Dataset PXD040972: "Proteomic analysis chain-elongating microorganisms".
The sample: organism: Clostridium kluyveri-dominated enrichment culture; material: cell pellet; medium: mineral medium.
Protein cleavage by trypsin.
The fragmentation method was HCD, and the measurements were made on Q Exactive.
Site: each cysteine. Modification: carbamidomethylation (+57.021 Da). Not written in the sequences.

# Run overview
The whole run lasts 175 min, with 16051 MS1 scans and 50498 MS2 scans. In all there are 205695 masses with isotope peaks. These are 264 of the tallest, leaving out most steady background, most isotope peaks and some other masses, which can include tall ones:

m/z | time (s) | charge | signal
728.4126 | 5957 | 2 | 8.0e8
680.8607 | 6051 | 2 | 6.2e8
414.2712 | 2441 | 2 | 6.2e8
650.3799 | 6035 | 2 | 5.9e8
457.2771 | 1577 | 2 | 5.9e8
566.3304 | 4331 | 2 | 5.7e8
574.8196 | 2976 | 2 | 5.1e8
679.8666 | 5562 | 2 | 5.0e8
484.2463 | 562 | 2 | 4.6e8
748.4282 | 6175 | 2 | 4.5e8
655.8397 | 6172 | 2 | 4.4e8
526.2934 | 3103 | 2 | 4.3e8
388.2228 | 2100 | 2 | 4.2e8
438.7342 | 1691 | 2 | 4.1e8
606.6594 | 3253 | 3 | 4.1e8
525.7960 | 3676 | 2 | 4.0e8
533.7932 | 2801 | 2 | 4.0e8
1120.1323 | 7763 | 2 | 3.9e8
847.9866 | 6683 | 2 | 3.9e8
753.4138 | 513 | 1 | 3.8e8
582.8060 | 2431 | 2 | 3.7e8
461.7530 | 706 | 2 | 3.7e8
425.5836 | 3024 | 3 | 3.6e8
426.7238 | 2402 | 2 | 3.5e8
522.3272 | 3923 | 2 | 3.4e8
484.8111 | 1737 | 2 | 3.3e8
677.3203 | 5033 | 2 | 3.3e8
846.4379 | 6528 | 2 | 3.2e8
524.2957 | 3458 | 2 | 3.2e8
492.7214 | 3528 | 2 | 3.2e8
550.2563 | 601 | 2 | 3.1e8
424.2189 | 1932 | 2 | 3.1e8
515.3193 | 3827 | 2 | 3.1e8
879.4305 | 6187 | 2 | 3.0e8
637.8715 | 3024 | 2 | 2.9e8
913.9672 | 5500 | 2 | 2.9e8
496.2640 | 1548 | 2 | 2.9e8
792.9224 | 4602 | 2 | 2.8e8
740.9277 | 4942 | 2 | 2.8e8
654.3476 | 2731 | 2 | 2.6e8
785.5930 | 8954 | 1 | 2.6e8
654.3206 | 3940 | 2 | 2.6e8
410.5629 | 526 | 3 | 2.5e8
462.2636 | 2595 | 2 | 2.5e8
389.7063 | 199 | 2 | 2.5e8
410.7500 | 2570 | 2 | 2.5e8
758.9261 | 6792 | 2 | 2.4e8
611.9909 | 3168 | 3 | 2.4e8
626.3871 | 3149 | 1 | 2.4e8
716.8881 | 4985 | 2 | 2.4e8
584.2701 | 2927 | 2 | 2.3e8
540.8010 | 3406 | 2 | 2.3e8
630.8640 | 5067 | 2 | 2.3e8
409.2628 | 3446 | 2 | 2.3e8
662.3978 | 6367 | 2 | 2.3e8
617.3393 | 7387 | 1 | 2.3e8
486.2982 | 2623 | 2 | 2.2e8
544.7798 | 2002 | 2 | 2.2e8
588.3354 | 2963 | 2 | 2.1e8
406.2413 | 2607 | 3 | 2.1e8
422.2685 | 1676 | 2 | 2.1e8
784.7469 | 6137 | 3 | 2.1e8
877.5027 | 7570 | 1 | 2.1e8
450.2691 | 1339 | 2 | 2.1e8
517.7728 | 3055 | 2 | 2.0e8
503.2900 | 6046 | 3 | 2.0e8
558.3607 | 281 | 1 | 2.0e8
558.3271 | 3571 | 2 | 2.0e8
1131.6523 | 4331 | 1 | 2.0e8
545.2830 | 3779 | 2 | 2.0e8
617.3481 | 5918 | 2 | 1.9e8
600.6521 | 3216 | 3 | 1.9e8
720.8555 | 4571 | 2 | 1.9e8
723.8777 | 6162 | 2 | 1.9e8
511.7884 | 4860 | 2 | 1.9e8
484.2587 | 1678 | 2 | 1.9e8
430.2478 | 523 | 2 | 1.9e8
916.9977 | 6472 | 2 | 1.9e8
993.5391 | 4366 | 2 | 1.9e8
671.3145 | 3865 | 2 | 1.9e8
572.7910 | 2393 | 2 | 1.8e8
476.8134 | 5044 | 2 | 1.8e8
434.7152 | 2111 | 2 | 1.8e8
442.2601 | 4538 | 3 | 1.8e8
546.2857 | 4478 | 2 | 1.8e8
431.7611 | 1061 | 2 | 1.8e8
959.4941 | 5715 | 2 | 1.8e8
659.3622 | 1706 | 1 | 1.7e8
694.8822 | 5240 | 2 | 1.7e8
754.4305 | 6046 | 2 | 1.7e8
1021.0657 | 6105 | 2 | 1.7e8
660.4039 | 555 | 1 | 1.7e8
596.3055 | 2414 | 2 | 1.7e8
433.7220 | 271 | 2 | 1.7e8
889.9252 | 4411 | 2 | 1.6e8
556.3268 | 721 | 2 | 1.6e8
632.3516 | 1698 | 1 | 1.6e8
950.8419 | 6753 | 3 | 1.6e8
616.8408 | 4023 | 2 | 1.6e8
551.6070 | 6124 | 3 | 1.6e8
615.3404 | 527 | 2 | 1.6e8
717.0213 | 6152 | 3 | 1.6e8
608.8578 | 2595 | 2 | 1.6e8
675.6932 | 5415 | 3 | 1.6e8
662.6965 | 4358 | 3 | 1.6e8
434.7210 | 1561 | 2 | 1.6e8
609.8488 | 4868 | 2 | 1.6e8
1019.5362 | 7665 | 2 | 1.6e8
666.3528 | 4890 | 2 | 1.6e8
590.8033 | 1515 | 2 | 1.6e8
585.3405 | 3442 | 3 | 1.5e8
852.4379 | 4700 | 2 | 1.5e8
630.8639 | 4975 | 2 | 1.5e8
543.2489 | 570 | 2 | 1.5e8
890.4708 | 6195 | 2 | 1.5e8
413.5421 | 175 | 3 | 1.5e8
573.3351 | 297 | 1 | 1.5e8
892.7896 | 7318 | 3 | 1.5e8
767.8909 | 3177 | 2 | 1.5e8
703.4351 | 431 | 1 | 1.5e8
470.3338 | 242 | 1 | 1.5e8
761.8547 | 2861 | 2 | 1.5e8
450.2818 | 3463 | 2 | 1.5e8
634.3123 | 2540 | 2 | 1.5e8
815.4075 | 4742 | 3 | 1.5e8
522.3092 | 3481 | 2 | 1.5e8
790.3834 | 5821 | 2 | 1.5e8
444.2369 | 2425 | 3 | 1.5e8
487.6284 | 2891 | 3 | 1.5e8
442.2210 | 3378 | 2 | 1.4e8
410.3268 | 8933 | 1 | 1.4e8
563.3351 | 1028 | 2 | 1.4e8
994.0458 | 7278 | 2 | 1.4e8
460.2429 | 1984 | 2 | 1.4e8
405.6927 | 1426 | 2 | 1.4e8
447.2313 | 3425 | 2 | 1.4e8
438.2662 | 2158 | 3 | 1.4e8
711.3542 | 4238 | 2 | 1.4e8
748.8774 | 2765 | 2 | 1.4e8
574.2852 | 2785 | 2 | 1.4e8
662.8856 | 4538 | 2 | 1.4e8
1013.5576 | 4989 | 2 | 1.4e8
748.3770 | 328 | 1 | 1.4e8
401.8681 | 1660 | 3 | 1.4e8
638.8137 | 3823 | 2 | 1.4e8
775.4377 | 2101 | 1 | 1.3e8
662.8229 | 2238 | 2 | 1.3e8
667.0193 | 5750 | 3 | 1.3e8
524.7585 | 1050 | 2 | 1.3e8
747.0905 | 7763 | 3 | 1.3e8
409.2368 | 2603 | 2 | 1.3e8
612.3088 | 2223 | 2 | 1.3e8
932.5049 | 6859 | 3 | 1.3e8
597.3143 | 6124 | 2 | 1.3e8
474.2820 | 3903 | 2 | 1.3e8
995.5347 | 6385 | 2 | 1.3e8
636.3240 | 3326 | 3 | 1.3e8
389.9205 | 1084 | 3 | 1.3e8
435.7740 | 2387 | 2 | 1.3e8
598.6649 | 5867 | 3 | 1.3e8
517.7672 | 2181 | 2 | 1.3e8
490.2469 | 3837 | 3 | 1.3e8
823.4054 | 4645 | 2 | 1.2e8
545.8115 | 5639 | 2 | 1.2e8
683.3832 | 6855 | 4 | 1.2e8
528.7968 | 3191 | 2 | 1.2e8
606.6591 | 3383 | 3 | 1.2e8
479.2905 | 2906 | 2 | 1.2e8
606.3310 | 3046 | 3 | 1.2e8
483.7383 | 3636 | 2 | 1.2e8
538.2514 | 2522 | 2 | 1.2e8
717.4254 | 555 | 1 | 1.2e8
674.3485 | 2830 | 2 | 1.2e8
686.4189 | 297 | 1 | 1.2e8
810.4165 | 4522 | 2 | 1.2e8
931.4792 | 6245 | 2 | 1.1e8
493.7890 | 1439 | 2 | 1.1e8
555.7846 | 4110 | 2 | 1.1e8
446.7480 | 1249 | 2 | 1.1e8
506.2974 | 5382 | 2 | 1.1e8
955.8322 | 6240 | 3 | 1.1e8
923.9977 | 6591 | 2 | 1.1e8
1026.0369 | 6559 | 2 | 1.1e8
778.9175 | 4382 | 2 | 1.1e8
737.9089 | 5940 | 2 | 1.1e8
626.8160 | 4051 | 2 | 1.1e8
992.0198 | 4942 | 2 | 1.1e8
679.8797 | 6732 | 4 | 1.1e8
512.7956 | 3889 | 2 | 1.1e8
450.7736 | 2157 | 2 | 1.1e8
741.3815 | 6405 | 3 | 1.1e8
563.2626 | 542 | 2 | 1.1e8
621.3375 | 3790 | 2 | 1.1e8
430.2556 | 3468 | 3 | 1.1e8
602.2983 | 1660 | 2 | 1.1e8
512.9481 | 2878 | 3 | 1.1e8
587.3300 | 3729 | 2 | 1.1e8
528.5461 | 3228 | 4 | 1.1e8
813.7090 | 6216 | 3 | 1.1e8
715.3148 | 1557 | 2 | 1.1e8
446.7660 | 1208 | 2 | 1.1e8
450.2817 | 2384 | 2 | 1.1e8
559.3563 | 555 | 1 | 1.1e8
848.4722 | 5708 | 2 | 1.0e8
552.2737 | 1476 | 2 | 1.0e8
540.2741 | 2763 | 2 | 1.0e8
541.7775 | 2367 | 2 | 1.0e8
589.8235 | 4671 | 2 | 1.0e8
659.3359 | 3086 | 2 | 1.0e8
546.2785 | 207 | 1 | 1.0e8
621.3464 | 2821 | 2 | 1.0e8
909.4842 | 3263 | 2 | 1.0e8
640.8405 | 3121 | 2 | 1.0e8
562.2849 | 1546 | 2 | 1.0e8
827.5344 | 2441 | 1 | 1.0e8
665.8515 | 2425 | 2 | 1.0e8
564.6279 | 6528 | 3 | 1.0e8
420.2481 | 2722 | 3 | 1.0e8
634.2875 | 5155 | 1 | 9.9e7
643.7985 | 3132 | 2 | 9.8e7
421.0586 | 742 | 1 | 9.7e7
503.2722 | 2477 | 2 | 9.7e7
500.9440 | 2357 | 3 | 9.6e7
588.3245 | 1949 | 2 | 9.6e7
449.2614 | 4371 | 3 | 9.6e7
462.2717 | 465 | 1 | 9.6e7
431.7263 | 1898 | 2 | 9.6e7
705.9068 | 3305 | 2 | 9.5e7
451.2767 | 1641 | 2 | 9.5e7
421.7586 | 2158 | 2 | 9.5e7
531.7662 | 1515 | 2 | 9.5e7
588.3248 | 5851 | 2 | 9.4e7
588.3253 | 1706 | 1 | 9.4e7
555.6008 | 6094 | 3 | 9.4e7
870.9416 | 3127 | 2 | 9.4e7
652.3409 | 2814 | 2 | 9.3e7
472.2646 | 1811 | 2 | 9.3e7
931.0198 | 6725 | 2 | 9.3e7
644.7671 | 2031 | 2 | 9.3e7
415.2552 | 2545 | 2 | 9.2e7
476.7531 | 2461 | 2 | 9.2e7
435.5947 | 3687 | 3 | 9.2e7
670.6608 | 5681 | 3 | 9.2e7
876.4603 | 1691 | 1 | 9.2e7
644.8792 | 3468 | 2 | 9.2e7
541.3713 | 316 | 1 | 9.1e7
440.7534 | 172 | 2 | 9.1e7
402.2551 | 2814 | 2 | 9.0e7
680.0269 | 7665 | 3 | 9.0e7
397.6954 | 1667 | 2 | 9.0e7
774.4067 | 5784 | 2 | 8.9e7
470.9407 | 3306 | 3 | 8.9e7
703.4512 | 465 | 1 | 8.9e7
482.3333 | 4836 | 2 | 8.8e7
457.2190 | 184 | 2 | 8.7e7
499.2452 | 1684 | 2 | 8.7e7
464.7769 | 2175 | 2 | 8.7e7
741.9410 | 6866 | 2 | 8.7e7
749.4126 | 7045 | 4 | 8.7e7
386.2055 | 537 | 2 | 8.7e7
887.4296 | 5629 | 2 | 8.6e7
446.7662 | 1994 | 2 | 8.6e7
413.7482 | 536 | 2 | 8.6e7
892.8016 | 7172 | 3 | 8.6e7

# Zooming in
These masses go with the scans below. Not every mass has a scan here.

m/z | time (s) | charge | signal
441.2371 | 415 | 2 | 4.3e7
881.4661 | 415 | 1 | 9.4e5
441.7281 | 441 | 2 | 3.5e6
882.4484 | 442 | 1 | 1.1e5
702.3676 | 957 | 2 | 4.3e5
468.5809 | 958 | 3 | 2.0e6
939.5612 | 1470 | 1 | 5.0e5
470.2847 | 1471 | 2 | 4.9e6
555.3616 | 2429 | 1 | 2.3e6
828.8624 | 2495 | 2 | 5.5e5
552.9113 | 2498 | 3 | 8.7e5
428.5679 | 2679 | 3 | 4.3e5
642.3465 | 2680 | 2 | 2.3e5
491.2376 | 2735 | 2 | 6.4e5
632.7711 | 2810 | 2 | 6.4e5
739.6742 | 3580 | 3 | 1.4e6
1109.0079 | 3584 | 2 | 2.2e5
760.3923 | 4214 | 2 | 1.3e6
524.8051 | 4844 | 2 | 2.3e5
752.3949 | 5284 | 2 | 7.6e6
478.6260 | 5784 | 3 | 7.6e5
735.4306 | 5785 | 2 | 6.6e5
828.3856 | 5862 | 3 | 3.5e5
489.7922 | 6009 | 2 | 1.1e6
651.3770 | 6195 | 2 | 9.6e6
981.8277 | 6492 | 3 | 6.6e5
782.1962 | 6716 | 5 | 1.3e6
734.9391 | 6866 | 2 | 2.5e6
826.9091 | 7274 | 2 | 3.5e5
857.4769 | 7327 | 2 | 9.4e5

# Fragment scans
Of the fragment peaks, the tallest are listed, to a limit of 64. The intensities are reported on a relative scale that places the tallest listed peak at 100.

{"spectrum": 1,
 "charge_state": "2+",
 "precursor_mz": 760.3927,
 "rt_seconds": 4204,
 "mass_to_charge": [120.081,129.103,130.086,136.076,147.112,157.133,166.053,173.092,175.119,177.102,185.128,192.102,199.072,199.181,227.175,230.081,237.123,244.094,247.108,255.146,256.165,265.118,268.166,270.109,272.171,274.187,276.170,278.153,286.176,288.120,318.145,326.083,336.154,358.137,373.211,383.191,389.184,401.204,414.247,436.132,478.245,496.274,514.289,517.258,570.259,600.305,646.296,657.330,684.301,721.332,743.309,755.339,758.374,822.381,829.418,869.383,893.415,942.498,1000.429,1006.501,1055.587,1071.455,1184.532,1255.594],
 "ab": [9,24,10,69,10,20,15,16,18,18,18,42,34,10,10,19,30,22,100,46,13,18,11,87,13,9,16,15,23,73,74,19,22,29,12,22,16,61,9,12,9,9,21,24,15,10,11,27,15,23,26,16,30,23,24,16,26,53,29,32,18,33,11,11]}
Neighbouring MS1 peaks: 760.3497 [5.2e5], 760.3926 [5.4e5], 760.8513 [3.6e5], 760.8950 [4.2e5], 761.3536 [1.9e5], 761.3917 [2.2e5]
Matched peaks:
175.119 → y1
274.187 → y2
478.245 → y4
721.332 → y7
822.381 → y8
893.415 → y9
1006.501 → y10
288.120 → b3
401.204 → b4
514.289 → b5
414.247 → y4-64
646.296 → y6-18
657.330 → y7-64
829.418 → y9-64
942.498 → y10-64
1055.587 → y11-64
199.072 → b2-18
270.109 → b3-18
383.191 → b4-18
496.274 → b5-18
373.211 → a4
244.094 → int. GGE
268.166 → int. TAL-18
286.176 → int. TAL
Peptide matches: {"DTALILATGGEGM[Oxidation]VR": "99%"}

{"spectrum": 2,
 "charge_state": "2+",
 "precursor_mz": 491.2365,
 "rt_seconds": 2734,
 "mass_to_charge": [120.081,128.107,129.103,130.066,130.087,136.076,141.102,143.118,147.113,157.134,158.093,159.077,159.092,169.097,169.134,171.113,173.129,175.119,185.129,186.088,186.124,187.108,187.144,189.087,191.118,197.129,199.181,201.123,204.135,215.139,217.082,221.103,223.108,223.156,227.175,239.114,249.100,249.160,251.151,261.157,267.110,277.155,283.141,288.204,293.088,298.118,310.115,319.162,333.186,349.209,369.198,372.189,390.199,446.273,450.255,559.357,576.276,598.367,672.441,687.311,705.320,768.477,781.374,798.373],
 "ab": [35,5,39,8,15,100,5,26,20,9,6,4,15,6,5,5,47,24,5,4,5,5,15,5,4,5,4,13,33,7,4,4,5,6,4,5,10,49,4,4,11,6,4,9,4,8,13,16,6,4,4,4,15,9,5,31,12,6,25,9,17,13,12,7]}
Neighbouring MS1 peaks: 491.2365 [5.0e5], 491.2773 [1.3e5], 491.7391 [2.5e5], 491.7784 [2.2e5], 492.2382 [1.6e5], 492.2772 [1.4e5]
Matched peaks:
147.113 → y1
204.135 → y2
319.162 → y3
390.199 → y4
576.276 → y5
705.320 → y6
277.155 → b2
129.103 → y1-18
130.087 → y1-17
186.124 → y2-18
187.108 → y2-17
372.189 → y4-18
687.311 → y6-18
249.160 → a2
136.076 → immonium Y
159.092 → immonium W
Peptide matches: {"YIEWADGK": "99%"}

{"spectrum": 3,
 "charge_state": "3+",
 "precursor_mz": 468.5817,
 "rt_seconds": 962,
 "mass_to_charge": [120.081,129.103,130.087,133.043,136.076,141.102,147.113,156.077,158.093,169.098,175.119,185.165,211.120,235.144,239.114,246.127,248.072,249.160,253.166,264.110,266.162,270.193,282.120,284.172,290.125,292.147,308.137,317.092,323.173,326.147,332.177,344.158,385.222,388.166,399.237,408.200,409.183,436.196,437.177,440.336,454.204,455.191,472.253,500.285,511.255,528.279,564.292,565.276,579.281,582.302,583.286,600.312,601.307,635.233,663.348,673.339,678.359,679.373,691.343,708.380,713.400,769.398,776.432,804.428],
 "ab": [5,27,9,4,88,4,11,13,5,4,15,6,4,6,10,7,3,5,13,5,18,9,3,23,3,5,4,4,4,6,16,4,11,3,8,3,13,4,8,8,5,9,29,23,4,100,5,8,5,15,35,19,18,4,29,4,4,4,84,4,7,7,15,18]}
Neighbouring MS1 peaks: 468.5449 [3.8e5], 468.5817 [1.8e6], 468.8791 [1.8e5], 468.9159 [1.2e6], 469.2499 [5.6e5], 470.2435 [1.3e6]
Matched peaks:
147.113 → y1
284.172 → y2
385.222 → y3
472.253 → y4
600.312 → y5
713.400 → y6
270.193 → b2
399.237 → b3
528.279 → b4
691.343 → b5
804.428 → b6
129.103 → y1-18
130.087 → y1-17
266.162 → y2-18
582.302 → y5-18
583.286 → y5-17
292.147 → y5-17(2+)
253.166 → b2-17
511.255 → b4-17
673.339 → b5-18
500.285 → a4
663.348 → a5
776.432 → a6
211.120 → int. TH-28
239.114 → int. TH
308.137 → int. STH-18
326.147 → int. STH
454.204 → int. QSTH
136.076 → immonium Y
Peptide matches: {"IREEYLQSTHK": "99%"}

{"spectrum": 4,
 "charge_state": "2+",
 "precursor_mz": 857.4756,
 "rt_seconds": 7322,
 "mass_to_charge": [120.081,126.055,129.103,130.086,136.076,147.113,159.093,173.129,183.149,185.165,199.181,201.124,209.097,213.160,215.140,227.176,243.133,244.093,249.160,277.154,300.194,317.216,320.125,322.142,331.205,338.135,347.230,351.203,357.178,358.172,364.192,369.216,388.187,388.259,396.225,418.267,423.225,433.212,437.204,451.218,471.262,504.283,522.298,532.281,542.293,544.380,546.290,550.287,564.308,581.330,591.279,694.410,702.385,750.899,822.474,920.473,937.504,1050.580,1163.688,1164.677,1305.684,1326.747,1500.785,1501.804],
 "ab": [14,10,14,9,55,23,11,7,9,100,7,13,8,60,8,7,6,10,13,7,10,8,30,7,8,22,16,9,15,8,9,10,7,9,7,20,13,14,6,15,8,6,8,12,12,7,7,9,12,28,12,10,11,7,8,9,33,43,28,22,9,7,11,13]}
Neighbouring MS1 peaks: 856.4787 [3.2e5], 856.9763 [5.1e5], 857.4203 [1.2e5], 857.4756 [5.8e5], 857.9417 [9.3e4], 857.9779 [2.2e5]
Matched peaks:
147.113 → y1
347.230 → y3
418.267 → y4
581.330 → y5
694.410 → y6
822.474 → y7
937.504 → y8
1050.580 → y9
1163.688 → y10
1326.747 → y11
1500.785 → y13
750.899 → y13(2+)
213.160 → b2
300.194 → b3
550.287 → b5
129.103 → y1-18
130.086 → y1-17
564.308 → y5-17
920.473 → y8-17
369.216 → b4-18
532.281 → b5-18
185.165 → a2
173.129 → int. IS-28
199.181 → int. II-28
201.124 → int. IS
227.176 → int. II
244.093 → int. DQ
249.160 → int. YI-28
277.154 → int. YI
320.125 → int. SSY-18
322.142 → int. YAS
338.135 → int. SSY
357.178 → int. IDQ
451.218 → int. ISSY
136.076 → immonium Y
Peptide matches: {"VISSYIIDQIYASLK picked at isotope +1": "99%"}

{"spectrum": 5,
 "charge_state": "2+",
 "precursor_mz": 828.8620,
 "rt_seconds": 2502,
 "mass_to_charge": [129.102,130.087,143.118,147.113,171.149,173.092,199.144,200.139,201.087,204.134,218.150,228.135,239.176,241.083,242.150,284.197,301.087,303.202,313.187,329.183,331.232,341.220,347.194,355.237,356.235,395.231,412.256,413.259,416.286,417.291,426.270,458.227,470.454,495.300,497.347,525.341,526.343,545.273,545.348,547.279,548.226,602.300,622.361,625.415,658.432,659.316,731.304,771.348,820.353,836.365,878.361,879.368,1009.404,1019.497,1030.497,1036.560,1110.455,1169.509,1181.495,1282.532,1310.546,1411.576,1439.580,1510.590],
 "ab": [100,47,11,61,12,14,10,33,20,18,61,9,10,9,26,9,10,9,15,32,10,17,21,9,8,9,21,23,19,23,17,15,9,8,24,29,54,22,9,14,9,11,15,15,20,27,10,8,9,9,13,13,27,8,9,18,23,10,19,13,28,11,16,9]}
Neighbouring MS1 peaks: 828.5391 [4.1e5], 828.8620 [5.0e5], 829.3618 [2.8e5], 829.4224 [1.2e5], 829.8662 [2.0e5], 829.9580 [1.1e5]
Matched peaks:
147.113 → y1
218.150 → y2
347.194 → y3
547.279 → y5
771.348 → y13(2+)
731.304 → b6
878.361 → b7
1009.404 → b8
1110.455 → b9
1181.495 → b10
1310.546 → b11
1439.580 → b12
129.102 → y1-18
130.087 → y1-17
200.139 → y2-18
329.183 → y3-18
458.227 → y4-18
1282.532 → a11
1411.576 → a12
820.353 → parent-17(2+)
879.368 → b7 iso1
Peptide matches: {"DTERDNFMTAEEAK": "99%"}

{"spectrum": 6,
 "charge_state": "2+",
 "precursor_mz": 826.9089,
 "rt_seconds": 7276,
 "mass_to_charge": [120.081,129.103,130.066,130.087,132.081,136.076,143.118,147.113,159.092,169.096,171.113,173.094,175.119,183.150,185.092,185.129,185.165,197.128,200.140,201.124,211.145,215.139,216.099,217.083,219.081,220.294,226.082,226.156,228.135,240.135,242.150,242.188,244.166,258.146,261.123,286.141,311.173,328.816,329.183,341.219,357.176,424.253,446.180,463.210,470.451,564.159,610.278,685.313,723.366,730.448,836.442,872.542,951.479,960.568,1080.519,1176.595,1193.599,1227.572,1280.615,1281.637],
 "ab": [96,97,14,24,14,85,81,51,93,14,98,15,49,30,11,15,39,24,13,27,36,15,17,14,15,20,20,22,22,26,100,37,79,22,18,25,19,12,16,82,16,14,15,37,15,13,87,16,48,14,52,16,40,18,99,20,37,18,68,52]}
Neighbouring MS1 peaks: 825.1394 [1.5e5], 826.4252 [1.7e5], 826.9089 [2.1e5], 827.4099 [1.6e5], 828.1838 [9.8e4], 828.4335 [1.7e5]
Matched peaks:
175.119 → y1
463.210 → y3
610.278 → y4
723.366 → y5
836.442 → y6
951.479 → y7
1080.519 → y8
1193.599 → y9
171.113 → b2
242.150 → b3
446.180 → y3-17
143.118 → a2
185.129 → int. LA
201.124 → int. SI
219.081 → int. MS
120.081 → immonium F
Peptide matches: {"GLAMSIEDLIFCQR": "99%"}

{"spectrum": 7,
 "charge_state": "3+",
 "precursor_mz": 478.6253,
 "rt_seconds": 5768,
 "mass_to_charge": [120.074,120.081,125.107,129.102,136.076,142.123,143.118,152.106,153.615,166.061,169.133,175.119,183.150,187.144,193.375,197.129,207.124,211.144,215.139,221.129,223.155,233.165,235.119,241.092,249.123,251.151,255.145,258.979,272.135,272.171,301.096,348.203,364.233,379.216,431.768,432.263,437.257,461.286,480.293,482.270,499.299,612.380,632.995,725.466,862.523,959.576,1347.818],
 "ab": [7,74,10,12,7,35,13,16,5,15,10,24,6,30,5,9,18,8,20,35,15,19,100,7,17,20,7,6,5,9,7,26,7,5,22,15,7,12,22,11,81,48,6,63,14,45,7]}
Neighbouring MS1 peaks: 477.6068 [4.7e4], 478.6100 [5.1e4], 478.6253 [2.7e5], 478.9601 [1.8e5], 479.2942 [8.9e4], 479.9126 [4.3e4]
Matched peaks:
175.119 → y1
499.299 → y4
612.380 → y5
725.466 → y6
862.523 → y7
431.768 → y7(2+)
959.576 → y8
480.293 → y8(2+)
215.139 → b2
272.135 → y2-17
482.270 → y4-17
197.129 → b2-18
187.144 → a2
183.150 → int. IP-28
207.124 → int. PH-28
211.144 → int. IP
221.129 → int. TF-28
223.155 → int. HL-28
235.119 → int. PH
249.123 → int. TF
251.151 → int. HL
348.203 → int. IPH
364.233 → int. HLI
461.286 → int. IPHL
120.081 → immonium F
Peptide matches: {"LTFIPHLIPINR": "99%"}

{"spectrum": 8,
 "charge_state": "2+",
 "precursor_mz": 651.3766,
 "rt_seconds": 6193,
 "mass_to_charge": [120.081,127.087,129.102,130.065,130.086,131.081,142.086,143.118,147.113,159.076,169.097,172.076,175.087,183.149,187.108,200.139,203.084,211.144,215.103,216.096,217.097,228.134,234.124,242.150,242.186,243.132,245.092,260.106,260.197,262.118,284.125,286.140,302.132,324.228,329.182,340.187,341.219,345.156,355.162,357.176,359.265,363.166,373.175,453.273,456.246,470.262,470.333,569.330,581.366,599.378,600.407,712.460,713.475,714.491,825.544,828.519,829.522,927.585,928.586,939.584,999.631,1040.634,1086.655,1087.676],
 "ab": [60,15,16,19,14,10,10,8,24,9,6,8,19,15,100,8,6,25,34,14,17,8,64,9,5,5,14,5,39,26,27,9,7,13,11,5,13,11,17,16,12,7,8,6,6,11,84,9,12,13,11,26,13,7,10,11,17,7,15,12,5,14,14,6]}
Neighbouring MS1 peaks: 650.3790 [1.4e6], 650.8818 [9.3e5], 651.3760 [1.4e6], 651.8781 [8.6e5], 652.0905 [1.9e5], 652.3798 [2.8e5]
Matched peaks:
147.113 → y1
260.197 → y2
470.333 → y4
599.378 → y5
712.460 → y6
825.544 → y7
939.584 → y8
1040.634 → y9
262.118 → b2
363.166 → b3
129.102 → y1-18
130.086 → y1-17
242.186 → y2-18
581.366 → y5-18
245.092 → b2-17
345.156 → b3-18
234.124 → a2
324.228 → int. PII
329.182 → int. TNI
340.187 → int. LEP
341.219 → int. NIL
453.273 → int. ILEP
470.262 → int. NILE
120.081 → immonium F
Peptide matches: {"NFTNILEPIIK": "99%"}

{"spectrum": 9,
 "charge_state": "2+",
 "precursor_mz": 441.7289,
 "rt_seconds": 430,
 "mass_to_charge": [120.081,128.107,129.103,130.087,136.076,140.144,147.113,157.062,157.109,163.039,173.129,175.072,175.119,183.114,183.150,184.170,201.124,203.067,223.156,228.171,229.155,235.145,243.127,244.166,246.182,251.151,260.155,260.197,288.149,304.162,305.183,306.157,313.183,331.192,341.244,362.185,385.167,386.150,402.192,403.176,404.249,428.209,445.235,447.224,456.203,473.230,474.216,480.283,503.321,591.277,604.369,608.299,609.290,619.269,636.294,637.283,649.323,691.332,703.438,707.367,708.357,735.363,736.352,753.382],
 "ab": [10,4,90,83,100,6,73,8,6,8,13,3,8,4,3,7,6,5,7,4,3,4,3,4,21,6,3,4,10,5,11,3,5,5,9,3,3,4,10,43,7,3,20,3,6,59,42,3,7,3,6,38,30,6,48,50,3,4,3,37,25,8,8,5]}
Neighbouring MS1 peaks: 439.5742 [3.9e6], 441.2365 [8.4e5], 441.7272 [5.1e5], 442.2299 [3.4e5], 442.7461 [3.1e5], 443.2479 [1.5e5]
Matched peaks:
147.113 → y1
246.182 → y2
480.283 → y4
288.149 → b2
403.176 → b3
474.216 → b4
637.283 → b5
736.352 → b6
129.103 → y1-18
130.087 → y1-17
228.171 → y2-18
229.155 → y2-17
385.167 → b3-18
386.150 → b3-17
456.203 → b4-18
619.269 → b5-18
260.155 → a2
136.076 → immonium Y
Peptide matches: {"RMN[Deamidated]AYVK": "98%"}

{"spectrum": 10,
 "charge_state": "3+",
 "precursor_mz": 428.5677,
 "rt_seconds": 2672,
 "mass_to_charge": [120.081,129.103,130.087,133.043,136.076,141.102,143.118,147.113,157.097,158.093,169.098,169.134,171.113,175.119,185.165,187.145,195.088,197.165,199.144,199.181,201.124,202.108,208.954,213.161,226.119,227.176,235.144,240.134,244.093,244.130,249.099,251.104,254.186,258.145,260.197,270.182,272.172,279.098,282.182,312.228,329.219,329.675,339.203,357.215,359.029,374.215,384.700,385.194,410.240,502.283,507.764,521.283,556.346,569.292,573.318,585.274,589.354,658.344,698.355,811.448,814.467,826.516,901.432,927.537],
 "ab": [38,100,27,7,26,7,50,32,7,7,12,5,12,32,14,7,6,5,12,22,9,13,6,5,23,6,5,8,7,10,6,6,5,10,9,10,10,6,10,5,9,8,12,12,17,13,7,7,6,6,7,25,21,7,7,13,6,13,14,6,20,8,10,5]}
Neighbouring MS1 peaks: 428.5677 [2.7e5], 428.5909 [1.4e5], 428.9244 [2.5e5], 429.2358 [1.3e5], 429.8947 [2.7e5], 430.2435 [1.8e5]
Matched peaks:
175.119 → y1
374.215 → y3
521.283 → y4
658.344 → y5
329.675 → y5(2+)
901.432 → y7
507.764 → y8(2+)
157.097 → b2
270.182 → b3
158.093 → y1-17
385.194 → y6-17(2+)
129.103 → a2
120.081 → immonium F
Peptide matches: {"GVIIDQHFAQR": "99%"}

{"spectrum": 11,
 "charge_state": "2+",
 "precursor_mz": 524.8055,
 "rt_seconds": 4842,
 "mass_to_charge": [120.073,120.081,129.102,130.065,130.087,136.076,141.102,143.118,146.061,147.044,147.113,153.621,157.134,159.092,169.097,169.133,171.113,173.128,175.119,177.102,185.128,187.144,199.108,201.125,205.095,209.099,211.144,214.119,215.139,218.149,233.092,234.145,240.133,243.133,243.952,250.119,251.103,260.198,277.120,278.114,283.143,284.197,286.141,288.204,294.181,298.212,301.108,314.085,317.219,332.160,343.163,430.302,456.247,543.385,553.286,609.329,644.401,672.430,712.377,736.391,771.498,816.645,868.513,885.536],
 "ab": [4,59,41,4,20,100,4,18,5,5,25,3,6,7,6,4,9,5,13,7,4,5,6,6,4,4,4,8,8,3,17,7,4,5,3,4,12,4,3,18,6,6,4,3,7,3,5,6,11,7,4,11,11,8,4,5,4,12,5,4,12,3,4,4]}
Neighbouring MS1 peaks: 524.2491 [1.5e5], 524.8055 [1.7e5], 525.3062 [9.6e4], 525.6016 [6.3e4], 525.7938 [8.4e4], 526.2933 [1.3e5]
Matched peaks:
147.113 → y1
260.198 → y2
317.219 → y3
430.302 → y4
543.385 → y5
672.430 → y6
771.498 → y7
885.536 → y8
278.114 → b2
129.102 → y1-18
130.087 → y1-17
868.513 → y8-17
250.119 → a2
284.197 → int. LLG
343.163 → int. NVE
456.247 → int. NVEL
136.076 → immonium Y
Peptide matches: {"YNVELLGIK": "99%"}

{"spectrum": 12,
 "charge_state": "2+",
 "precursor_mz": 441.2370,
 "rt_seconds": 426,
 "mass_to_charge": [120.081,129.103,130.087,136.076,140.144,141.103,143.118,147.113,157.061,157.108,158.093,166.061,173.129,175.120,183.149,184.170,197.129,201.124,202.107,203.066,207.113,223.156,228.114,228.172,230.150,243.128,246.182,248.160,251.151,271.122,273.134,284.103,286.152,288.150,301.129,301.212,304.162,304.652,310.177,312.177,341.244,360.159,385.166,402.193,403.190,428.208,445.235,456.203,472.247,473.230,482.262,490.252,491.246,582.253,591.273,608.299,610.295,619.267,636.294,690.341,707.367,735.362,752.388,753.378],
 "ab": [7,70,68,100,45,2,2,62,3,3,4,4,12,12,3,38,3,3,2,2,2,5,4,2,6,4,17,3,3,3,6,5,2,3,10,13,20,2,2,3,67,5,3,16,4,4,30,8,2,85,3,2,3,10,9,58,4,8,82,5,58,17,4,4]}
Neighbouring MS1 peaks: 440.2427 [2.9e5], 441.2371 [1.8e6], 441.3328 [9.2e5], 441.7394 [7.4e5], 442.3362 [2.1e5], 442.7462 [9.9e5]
Against scan 9, the neutral mass is about 0.98 Da lighter. Recurring here: that scan's b2, y1 and y2. Shifted by that mass: scan 9's b3 to 402.193, b4 to 473.230, b5 to 636.294, b6 to 735.362.
Matched peaks:
147.113 → y1
246.182 → y2
288.150 → b2
402.193 → b3
473.230 → b4
636.294 → b5
735.362 → b6
129.103 → y1-18
130.087 → y1-17
228.172 → y2-18
271.122 → b2-17
385.166 → b3-17
456.203 → b4-17
228.114 → b4-18(2+)
619.267 → b5-17
445.235 → a4
608.299 → a5
707.367 → a6
136.076 → immonium Y
Peptide matches: {"RMNAYVK": "95%"}

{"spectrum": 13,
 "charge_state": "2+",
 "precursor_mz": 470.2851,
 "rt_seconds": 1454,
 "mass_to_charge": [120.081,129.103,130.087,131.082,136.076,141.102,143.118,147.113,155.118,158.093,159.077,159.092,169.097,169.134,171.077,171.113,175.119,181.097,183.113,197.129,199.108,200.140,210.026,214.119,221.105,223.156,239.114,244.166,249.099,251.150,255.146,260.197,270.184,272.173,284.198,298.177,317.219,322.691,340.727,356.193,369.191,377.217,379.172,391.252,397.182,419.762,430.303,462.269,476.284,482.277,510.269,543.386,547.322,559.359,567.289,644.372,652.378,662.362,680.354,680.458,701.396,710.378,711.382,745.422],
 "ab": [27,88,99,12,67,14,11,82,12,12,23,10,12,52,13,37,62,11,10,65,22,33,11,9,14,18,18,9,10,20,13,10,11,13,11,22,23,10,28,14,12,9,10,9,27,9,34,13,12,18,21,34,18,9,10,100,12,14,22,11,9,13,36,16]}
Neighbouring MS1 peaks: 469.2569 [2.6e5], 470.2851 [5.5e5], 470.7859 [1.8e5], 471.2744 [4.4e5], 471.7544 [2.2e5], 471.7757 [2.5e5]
Matched peaks:
147.113 → y1
260.197 → y2
317.219 → y3
430.303 → y4
543.386 → y5
340.727 → y6(2+)
391.252 → y7(2+)
419.762 → y8(2+)
159.077 → b2
397.182 → b4
510.269 → b5
129.103 → y1-18
130.087 → y1-17
379.172 → b4-18
662.362 → b7-18
131.082 → a2
369.191 → a4
284.198 → int. ILG
Peptide matches: {"TGTHILGIK": "99%"}

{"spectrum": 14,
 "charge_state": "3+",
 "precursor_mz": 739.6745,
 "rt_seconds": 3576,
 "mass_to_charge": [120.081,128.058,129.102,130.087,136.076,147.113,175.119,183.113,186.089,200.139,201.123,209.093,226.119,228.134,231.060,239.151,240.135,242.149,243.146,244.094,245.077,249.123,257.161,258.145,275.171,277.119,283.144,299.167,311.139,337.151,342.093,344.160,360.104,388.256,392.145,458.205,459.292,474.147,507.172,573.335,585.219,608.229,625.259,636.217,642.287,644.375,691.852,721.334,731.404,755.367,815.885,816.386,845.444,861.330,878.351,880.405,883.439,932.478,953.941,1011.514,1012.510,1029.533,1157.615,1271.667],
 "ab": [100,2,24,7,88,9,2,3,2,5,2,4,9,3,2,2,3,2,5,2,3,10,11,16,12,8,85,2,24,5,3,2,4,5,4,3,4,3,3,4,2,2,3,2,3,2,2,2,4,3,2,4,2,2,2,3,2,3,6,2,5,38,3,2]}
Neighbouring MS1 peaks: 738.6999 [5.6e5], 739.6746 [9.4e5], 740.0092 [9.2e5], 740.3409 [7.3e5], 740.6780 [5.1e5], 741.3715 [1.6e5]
Matched peaks:
147.113 → y1
275.171 → y2
388.256 → y3
459.292 → y4
573.335 → y5
644.375 → y6
731.404 → y7
845.444 → y8
932.478 → y9
1029.533 → y10
1157.615 → y11
1271.667 → y12
815.885 → y15(2+)
880.405 → y16(2+)
953.941 → y17(2+)
311.139 → b2
458.205 → b3
129.102 → y1-18
130.087 → y1-17
257.161 → y2-18
258.145 → y2-17
1011.514 → y10-18
1012.510 → y10-17
691.852 → y13-18(2+)
283.144 → a2
186.089 → int. AN
231.060 → int. DD
242.149 → int. IQ
243.146 → int. NK
244.094 → int. EN
245.077 → int. ED
249.123 → int. FE-28
277.119 → int. FE
342.093 → int. EDD-18
360.104 → int. EDD
392.145 → int. FED
474.147 → int. DDEN
507.172 → int. FEDD
120.081 → immonium F
136.076 → immonium Y
816.386 → y15(2+) iso1
Peptide matches: {"FYFEDDENKPSNSANAIQK": "99%"}

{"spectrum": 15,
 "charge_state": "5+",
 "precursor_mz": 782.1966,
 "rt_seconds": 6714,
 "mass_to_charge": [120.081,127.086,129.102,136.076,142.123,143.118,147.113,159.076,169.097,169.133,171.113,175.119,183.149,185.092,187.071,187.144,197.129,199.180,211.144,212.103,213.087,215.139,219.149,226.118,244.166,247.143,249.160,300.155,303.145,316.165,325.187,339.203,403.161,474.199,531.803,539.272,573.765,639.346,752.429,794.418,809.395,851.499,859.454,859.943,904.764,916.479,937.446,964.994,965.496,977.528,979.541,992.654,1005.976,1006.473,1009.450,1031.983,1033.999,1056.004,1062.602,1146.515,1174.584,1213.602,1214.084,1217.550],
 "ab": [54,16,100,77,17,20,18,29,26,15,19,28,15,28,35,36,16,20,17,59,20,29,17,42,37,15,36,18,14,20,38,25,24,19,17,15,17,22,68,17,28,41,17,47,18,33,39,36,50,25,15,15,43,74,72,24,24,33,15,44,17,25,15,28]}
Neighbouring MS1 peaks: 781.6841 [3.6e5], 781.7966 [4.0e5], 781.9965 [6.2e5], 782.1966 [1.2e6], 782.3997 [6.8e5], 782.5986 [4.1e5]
Matched peaks:
175.119 → y1
1009.450 → y9
1146.515 → y10
573.765 → y10(2+)
1217.550 → y11
937.446 → y18(2+)
1005.976 → y19(2+)
904.764 → y26(3+)
187.071 → b2
300.155 → b3
639.346 → b6
752.429 → b7
851.499 → b8
1062.602 → b10-18
531.803 → b10-18(2+)
159.076 → a2
212.103 → int. GGP
316.165 → int. PAF
325.187 → int. PNL
120.081 → immonium F
1006.473 → y19(2+) iso1
Peptide matches: {"DALKPNLVQTLEGTPAFVHGGPFANIAHGCNSIMATR picked at isotope +2": "85%"}

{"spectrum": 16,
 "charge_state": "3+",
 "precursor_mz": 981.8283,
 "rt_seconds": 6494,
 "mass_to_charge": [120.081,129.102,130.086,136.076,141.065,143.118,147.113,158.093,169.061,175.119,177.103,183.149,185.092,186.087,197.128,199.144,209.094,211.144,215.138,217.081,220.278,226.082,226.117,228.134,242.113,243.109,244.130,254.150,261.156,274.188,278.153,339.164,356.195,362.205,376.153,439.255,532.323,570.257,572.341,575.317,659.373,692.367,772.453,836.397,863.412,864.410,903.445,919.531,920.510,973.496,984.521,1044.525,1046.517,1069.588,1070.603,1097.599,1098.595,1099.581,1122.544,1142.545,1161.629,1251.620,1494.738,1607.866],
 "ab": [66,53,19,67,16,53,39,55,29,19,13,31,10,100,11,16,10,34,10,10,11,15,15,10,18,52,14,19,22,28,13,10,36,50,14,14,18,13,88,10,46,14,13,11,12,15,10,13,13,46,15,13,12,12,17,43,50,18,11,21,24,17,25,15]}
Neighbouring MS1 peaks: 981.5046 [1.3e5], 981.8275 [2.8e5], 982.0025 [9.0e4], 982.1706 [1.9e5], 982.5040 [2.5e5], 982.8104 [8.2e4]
Matched peaks:
147.113 → y1
261.156 → y2
362.205 → y3
572.341 → y5
659.373 → y6
772.453 → y7
919.531 → y8
1161.629 → y10
1607.866 → y14
186.087 → b2
243.109 → b3
129.102 → y1-18
130.086 → y1-17
244.130 → y2-17
169.061 → b2-17
226.082 → b3-17
158.093 → a2
183.149 → int. PI-28
185.092 → int. SP
197.128 → int. IT-18
211.144 → int. PI
215.138 → int. IT
228.134 → int. LN
356.195 → int. LNQ
120.081 → immonium F
136.076 → immonium Y
Peptide matches: {"NAGFDGVEIHSAHGYLLNQFLSPITNK picked at isotope +1": "90%"}

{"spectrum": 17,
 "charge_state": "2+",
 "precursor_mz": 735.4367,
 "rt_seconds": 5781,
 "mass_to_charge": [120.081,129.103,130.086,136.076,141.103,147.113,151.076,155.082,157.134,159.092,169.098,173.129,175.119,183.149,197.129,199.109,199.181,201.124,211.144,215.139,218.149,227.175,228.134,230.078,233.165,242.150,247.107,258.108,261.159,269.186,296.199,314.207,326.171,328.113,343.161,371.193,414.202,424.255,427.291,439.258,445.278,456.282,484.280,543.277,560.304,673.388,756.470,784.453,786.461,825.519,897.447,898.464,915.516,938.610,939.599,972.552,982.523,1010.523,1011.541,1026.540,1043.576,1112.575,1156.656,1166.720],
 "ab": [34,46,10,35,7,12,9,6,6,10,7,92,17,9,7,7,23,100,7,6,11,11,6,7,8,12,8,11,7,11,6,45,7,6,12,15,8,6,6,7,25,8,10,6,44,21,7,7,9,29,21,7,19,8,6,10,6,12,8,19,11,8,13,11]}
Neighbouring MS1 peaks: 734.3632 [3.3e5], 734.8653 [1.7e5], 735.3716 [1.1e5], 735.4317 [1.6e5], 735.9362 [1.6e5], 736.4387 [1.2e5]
Matched peaks:
147.113 → y1
218.149 → y2
445.278 → y4
560.304 → y5
673.388 → y6
915.516 → y8
1043.576 → y9
1156.656 → y10
201.124 → b2
314.207 → b3
427.291 → b4
129.103 → y1-18
130.086 → y1-17
543.277 → y5-17
1026.540 → y9-17
296.199 → b3-18
173.129 → a2
199.181 → int. II-28
227.175 → int. II
228.134 → int. NI
230.078 → int. N[Deamidated]N
242.150 → int. IQ
258.108 → int. QE
343.161 → int. IN[Deamidated]N
371.193 → int. IQE
484.280 → int. IIQE
Peptide matches: {"TVIIQELIN[Deamidated]NIAK": "85%"}

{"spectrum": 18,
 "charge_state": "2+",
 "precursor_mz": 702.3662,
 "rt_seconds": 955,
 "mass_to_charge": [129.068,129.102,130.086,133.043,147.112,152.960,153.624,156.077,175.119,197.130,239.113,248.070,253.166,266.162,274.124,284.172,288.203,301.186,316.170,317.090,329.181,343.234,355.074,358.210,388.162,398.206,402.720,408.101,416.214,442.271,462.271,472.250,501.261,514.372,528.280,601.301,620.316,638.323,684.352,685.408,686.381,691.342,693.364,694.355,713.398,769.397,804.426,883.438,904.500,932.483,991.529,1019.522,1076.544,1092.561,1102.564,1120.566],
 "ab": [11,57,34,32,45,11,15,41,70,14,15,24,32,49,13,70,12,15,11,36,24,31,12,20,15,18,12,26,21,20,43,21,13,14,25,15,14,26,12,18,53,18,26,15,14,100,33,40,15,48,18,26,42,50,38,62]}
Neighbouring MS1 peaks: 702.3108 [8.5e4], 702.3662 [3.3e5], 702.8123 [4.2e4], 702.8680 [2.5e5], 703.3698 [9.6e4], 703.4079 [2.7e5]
The same neutral mass as scan 3, at another charge and at about the same time. Shared peaks include scan 3's b4, b5, b6, y1, y2, y4 and y6.
Matched peaks:
147.112 → y1
284.172 → y2
472.250 → y4
713.398 → y6
528.280 → b4
691.342 → b5
804.426 → b6
402.720 → b6(2+)
932.483 → b7
1019.522 → b8
1120.566 → b9
129.102 → y1-18
130.086 → y1-17
266.162 → y2-18
253.166 → b2-17
501.261 → b8-18(2+)
1102.564 → b9-18
620.316 → b10-18(2+)
991.529 → a8
693.364 → parent-18(2+)
329.181 → int. LQS
Peptide matches: {"IREEYLQSTHK": "99%"}

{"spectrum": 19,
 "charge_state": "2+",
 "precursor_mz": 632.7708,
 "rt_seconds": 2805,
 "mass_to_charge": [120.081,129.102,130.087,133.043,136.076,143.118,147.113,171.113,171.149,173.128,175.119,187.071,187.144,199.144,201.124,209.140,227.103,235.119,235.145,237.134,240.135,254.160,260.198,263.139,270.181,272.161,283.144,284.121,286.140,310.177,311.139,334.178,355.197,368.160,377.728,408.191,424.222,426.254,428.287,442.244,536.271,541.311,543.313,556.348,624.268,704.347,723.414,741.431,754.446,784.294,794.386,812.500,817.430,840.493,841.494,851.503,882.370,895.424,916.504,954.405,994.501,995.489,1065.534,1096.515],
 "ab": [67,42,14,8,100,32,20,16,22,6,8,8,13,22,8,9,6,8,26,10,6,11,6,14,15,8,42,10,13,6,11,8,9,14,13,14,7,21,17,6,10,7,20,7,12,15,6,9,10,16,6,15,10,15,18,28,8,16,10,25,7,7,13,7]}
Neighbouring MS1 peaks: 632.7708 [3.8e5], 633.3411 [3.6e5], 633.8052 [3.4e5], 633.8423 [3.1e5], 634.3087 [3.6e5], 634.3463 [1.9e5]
Matched peaks:
147.113 → y1
408.191 → y3
624.268 → y5
784.294 → y6
954.405 → y8
311.139 → b2
368.160 → b3
129.102 → y1-18
130.087 → y1-17
283.144 → a2
334.178 → int. YGI
120.081 → immonium F
133.043 → immonium C(cam)
136.076 → immonium Y
Peptide matches: {"FYGICSECTK": "99%"}

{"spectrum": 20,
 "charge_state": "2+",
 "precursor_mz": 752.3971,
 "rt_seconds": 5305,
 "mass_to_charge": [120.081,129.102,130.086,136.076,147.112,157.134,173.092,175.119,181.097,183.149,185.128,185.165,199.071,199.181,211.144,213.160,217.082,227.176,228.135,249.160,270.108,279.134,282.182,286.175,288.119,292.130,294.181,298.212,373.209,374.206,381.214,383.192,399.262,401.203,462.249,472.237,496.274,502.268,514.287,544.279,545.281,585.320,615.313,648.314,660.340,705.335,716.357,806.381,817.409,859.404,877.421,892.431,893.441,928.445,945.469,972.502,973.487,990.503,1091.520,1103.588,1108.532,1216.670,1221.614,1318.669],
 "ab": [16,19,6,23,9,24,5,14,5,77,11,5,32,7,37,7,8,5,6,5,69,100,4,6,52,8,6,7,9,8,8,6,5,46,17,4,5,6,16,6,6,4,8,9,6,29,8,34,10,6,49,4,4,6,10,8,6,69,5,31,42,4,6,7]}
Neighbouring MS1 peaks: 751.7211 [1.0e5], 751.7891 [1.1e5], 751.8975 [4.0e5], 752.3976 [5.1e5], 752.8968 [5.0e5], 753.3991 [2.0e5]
Compared with scan 1, the neutral mass is about 15.99 Da lighter. Recurring here: scan 1's b3, b4, b5 and y1. Shifted by that mass: that scan's y4 to 462.249, y7 to 705.335, y8 to 806.381, y9 to 877.421, y10 to 990.503.
Matched peaks:
175.119 → y1
462.249 → y4
648.314 → y6
705.335 → y7
806.381 → y8
877.421 → y9
990.503 → y10
1103.588 → y11
1216.670 → y12
217.082 → b2
288.119 → b3
401.203 → b4
514.287 → b5
859.404 → y9-18
972.502 → y10-18
199.071 → b2-18
270.108 → b3-18
383.192 → b4-18
496.274 → b5-18
373.209 → a4
157.134 → int. AL-28
173.092 → int. TA
185.128 → int. AL
199.181 → int. LI-28
227.176 → int. LI
286.175 → int. TAL
298.212 → int. ALI
399.262 → int. TALI
Peptide matches: {"DTALILATGGEGMVR": "99%"}

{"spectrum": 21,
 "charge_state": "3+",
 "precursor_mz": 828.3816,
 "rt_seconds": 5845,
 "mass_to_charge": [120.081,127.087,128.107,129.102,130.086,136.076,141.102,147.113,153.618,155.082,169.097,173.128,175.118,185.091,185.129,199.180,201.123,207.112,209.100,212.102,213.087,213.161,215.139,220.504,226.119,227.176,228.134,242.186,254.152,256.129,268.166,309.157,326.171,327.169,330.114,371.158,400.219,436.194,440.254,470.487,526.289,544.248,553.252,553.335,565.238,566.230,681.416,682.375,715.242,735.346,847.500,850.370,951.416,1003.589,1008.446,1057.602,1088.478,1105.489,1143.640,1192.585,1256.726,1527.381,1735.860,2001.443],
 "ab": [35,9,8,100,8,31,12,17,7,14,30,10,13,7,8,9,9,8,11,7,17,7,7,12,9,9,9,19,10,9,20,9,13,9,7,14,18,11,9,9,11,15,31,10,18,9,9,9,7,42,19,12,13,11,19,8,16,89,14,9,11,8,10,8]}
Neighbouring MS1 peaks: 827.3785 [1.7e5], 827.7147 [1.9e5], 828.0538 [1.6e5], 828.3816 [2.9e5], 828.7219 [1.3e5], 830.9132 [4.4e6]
Matched peaks:
175.118 → y1
436.194 → y3
565.238 → y4
735.346 → y6
850.370 → y7
951.416 → y8
1008.446 → y9
1105.489 → y10
553.252 → y10(2+)
242.186 → b2
1088.478 → y10-17
544.248 → y10-18(2+)
256.129 → int. PGT
326.171 → int. PDI
371.158 → int. PGTD
526.289 → int. PDIVT
Peptide matches: {"LKPDIVTMDMTMPGTDGIECTR picked at isotope +2": "90%"}

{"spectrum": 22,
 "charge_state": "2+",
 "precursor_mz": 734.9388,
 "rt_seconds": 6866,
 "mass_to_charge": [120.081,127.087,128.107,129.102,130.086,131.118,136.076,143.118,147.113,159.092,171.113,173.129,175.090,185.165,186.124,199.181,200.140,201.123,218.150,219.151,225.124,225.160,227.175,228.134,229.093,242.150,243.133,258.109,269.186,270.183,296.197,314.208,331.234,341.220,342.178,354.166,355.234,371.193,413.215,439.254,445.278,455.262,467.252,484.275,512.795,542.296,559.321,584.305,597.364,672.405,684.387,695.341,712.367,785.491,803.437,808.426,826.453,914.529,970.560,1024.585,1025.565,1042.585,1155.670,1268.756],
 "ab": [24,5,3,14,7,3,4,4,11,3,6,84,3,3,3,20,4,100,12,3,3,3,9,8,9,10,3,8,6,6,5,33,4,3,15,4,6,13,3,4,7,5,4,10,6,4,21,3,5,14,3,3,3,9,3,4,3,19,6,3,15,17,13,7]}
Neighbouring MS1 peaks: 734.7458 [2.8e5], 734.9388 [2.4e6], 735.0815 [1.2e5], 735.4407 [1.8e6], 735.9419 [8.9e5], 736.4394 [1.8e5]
Compared with scan 17, the neutral mass is about 1.00 Da lighter. The peaks in common include that scan's b2, b3, y1, y2 and y4. Shifted by that mass: scan 17's y5 to 559.321, y6 to 672.405, y8 to 914.529, y9 to 1042.585, y10 to 1155.670.
Matched peaks:
147.113 → y1
218.150 → y2
331.234 → y3
445.278 → y4
559.321 → y5
672.405 → y6
785.491 → y7
914.529 → y8
1042.585 → y9
1155.670 → y10
1268.756 → y11
201.123 → b2
314.208 → b3
684.387 → b6
129.102 → y1-18
130.086 → y1-17
200.140 → y2-18
542.296 → y5-17
1025.565 → y9-17
512.795 → y9-18(2+)
296.197 → b3-18
173.129 → a2
199.181 → int. II-28
225.124 → int. EL-18
227.175 → int. II
228.134 → int. IN
229.093 → int. NN
242.150 → int. IQ
243.133 → int. EL
258.109 → int. QE
341.220 → int. LIN
342.178 → int. INN
355.234 → int. IIQ
371.193 → int. IQE
413.215 → int. NNIA
455.262 → int. LINN
484.275 → int. IIQE
Peptide matches: {"TVIIQELINNIAK": "99%"}

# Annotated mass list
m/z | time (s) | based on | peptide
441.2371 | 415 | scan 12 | RMNAYVK
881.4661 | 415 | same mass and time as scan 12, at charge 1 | RMNAYVK
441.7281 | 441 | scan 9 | RMN[Deamidated]AYVK
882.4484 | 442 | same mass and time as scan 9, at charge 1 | RMN[Deamidated]AYVK
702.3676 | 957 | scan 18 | IREEYLQSTHK
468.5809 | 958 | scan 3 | IREEYLQSTHK
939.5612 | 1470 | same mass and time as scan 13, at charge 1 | TGTHILGIK
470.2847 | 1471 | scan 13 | TGTHILGIK
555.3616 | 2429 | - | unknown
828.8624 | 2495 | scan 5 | DTERDNFMTAEEAK
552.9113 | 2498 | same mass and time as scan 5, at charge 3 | DTERDNFMTAEEAK
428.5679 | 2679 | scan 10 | GVIIDQHFAQR
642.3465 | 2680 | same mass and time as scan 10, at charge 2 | GVIIDQHFAQR
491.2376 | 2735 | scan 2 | YIEWADGK
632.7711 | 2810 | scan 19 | FYGICSECTK
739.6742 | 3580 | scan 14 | FYFEDDENKPSNSANAIQK
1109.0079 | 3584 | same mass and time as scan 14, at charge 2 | FYFEDDENKPSNSANAIQK
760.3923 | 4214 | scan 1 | DTALILATGGEGM[Oxidation]VR
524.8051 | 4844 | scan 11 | YNVELLGIK
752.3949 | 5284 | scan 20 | DTALILATGGEGMVR
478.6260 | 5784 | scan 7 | LTFIPHLIPINR
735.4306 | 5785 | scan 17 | TVIIQELIN[Deamidated]NIAK
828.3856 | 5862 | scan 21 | LKPDIVTMDMTMPGTDGIECTR picked at isotope +2
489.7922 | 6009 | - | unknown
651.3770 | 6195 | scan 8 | NFTNILEPIIK
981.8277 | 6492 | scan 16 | NAGFDGVEIHSAHGYLLNQFLSPITNK picked at isotope +1
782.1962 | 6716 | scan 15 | DALKPNLVQTLEGTPAFVHGGPFANIAHGCNSIMATR picked at isotope +2
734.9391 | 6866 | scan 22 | TVIIQELINNIAK
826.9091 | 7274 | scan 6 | GLAMSIEDLIFCQR
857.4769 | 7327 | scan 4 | VISSYIIDQIYASLK picked at isotope +1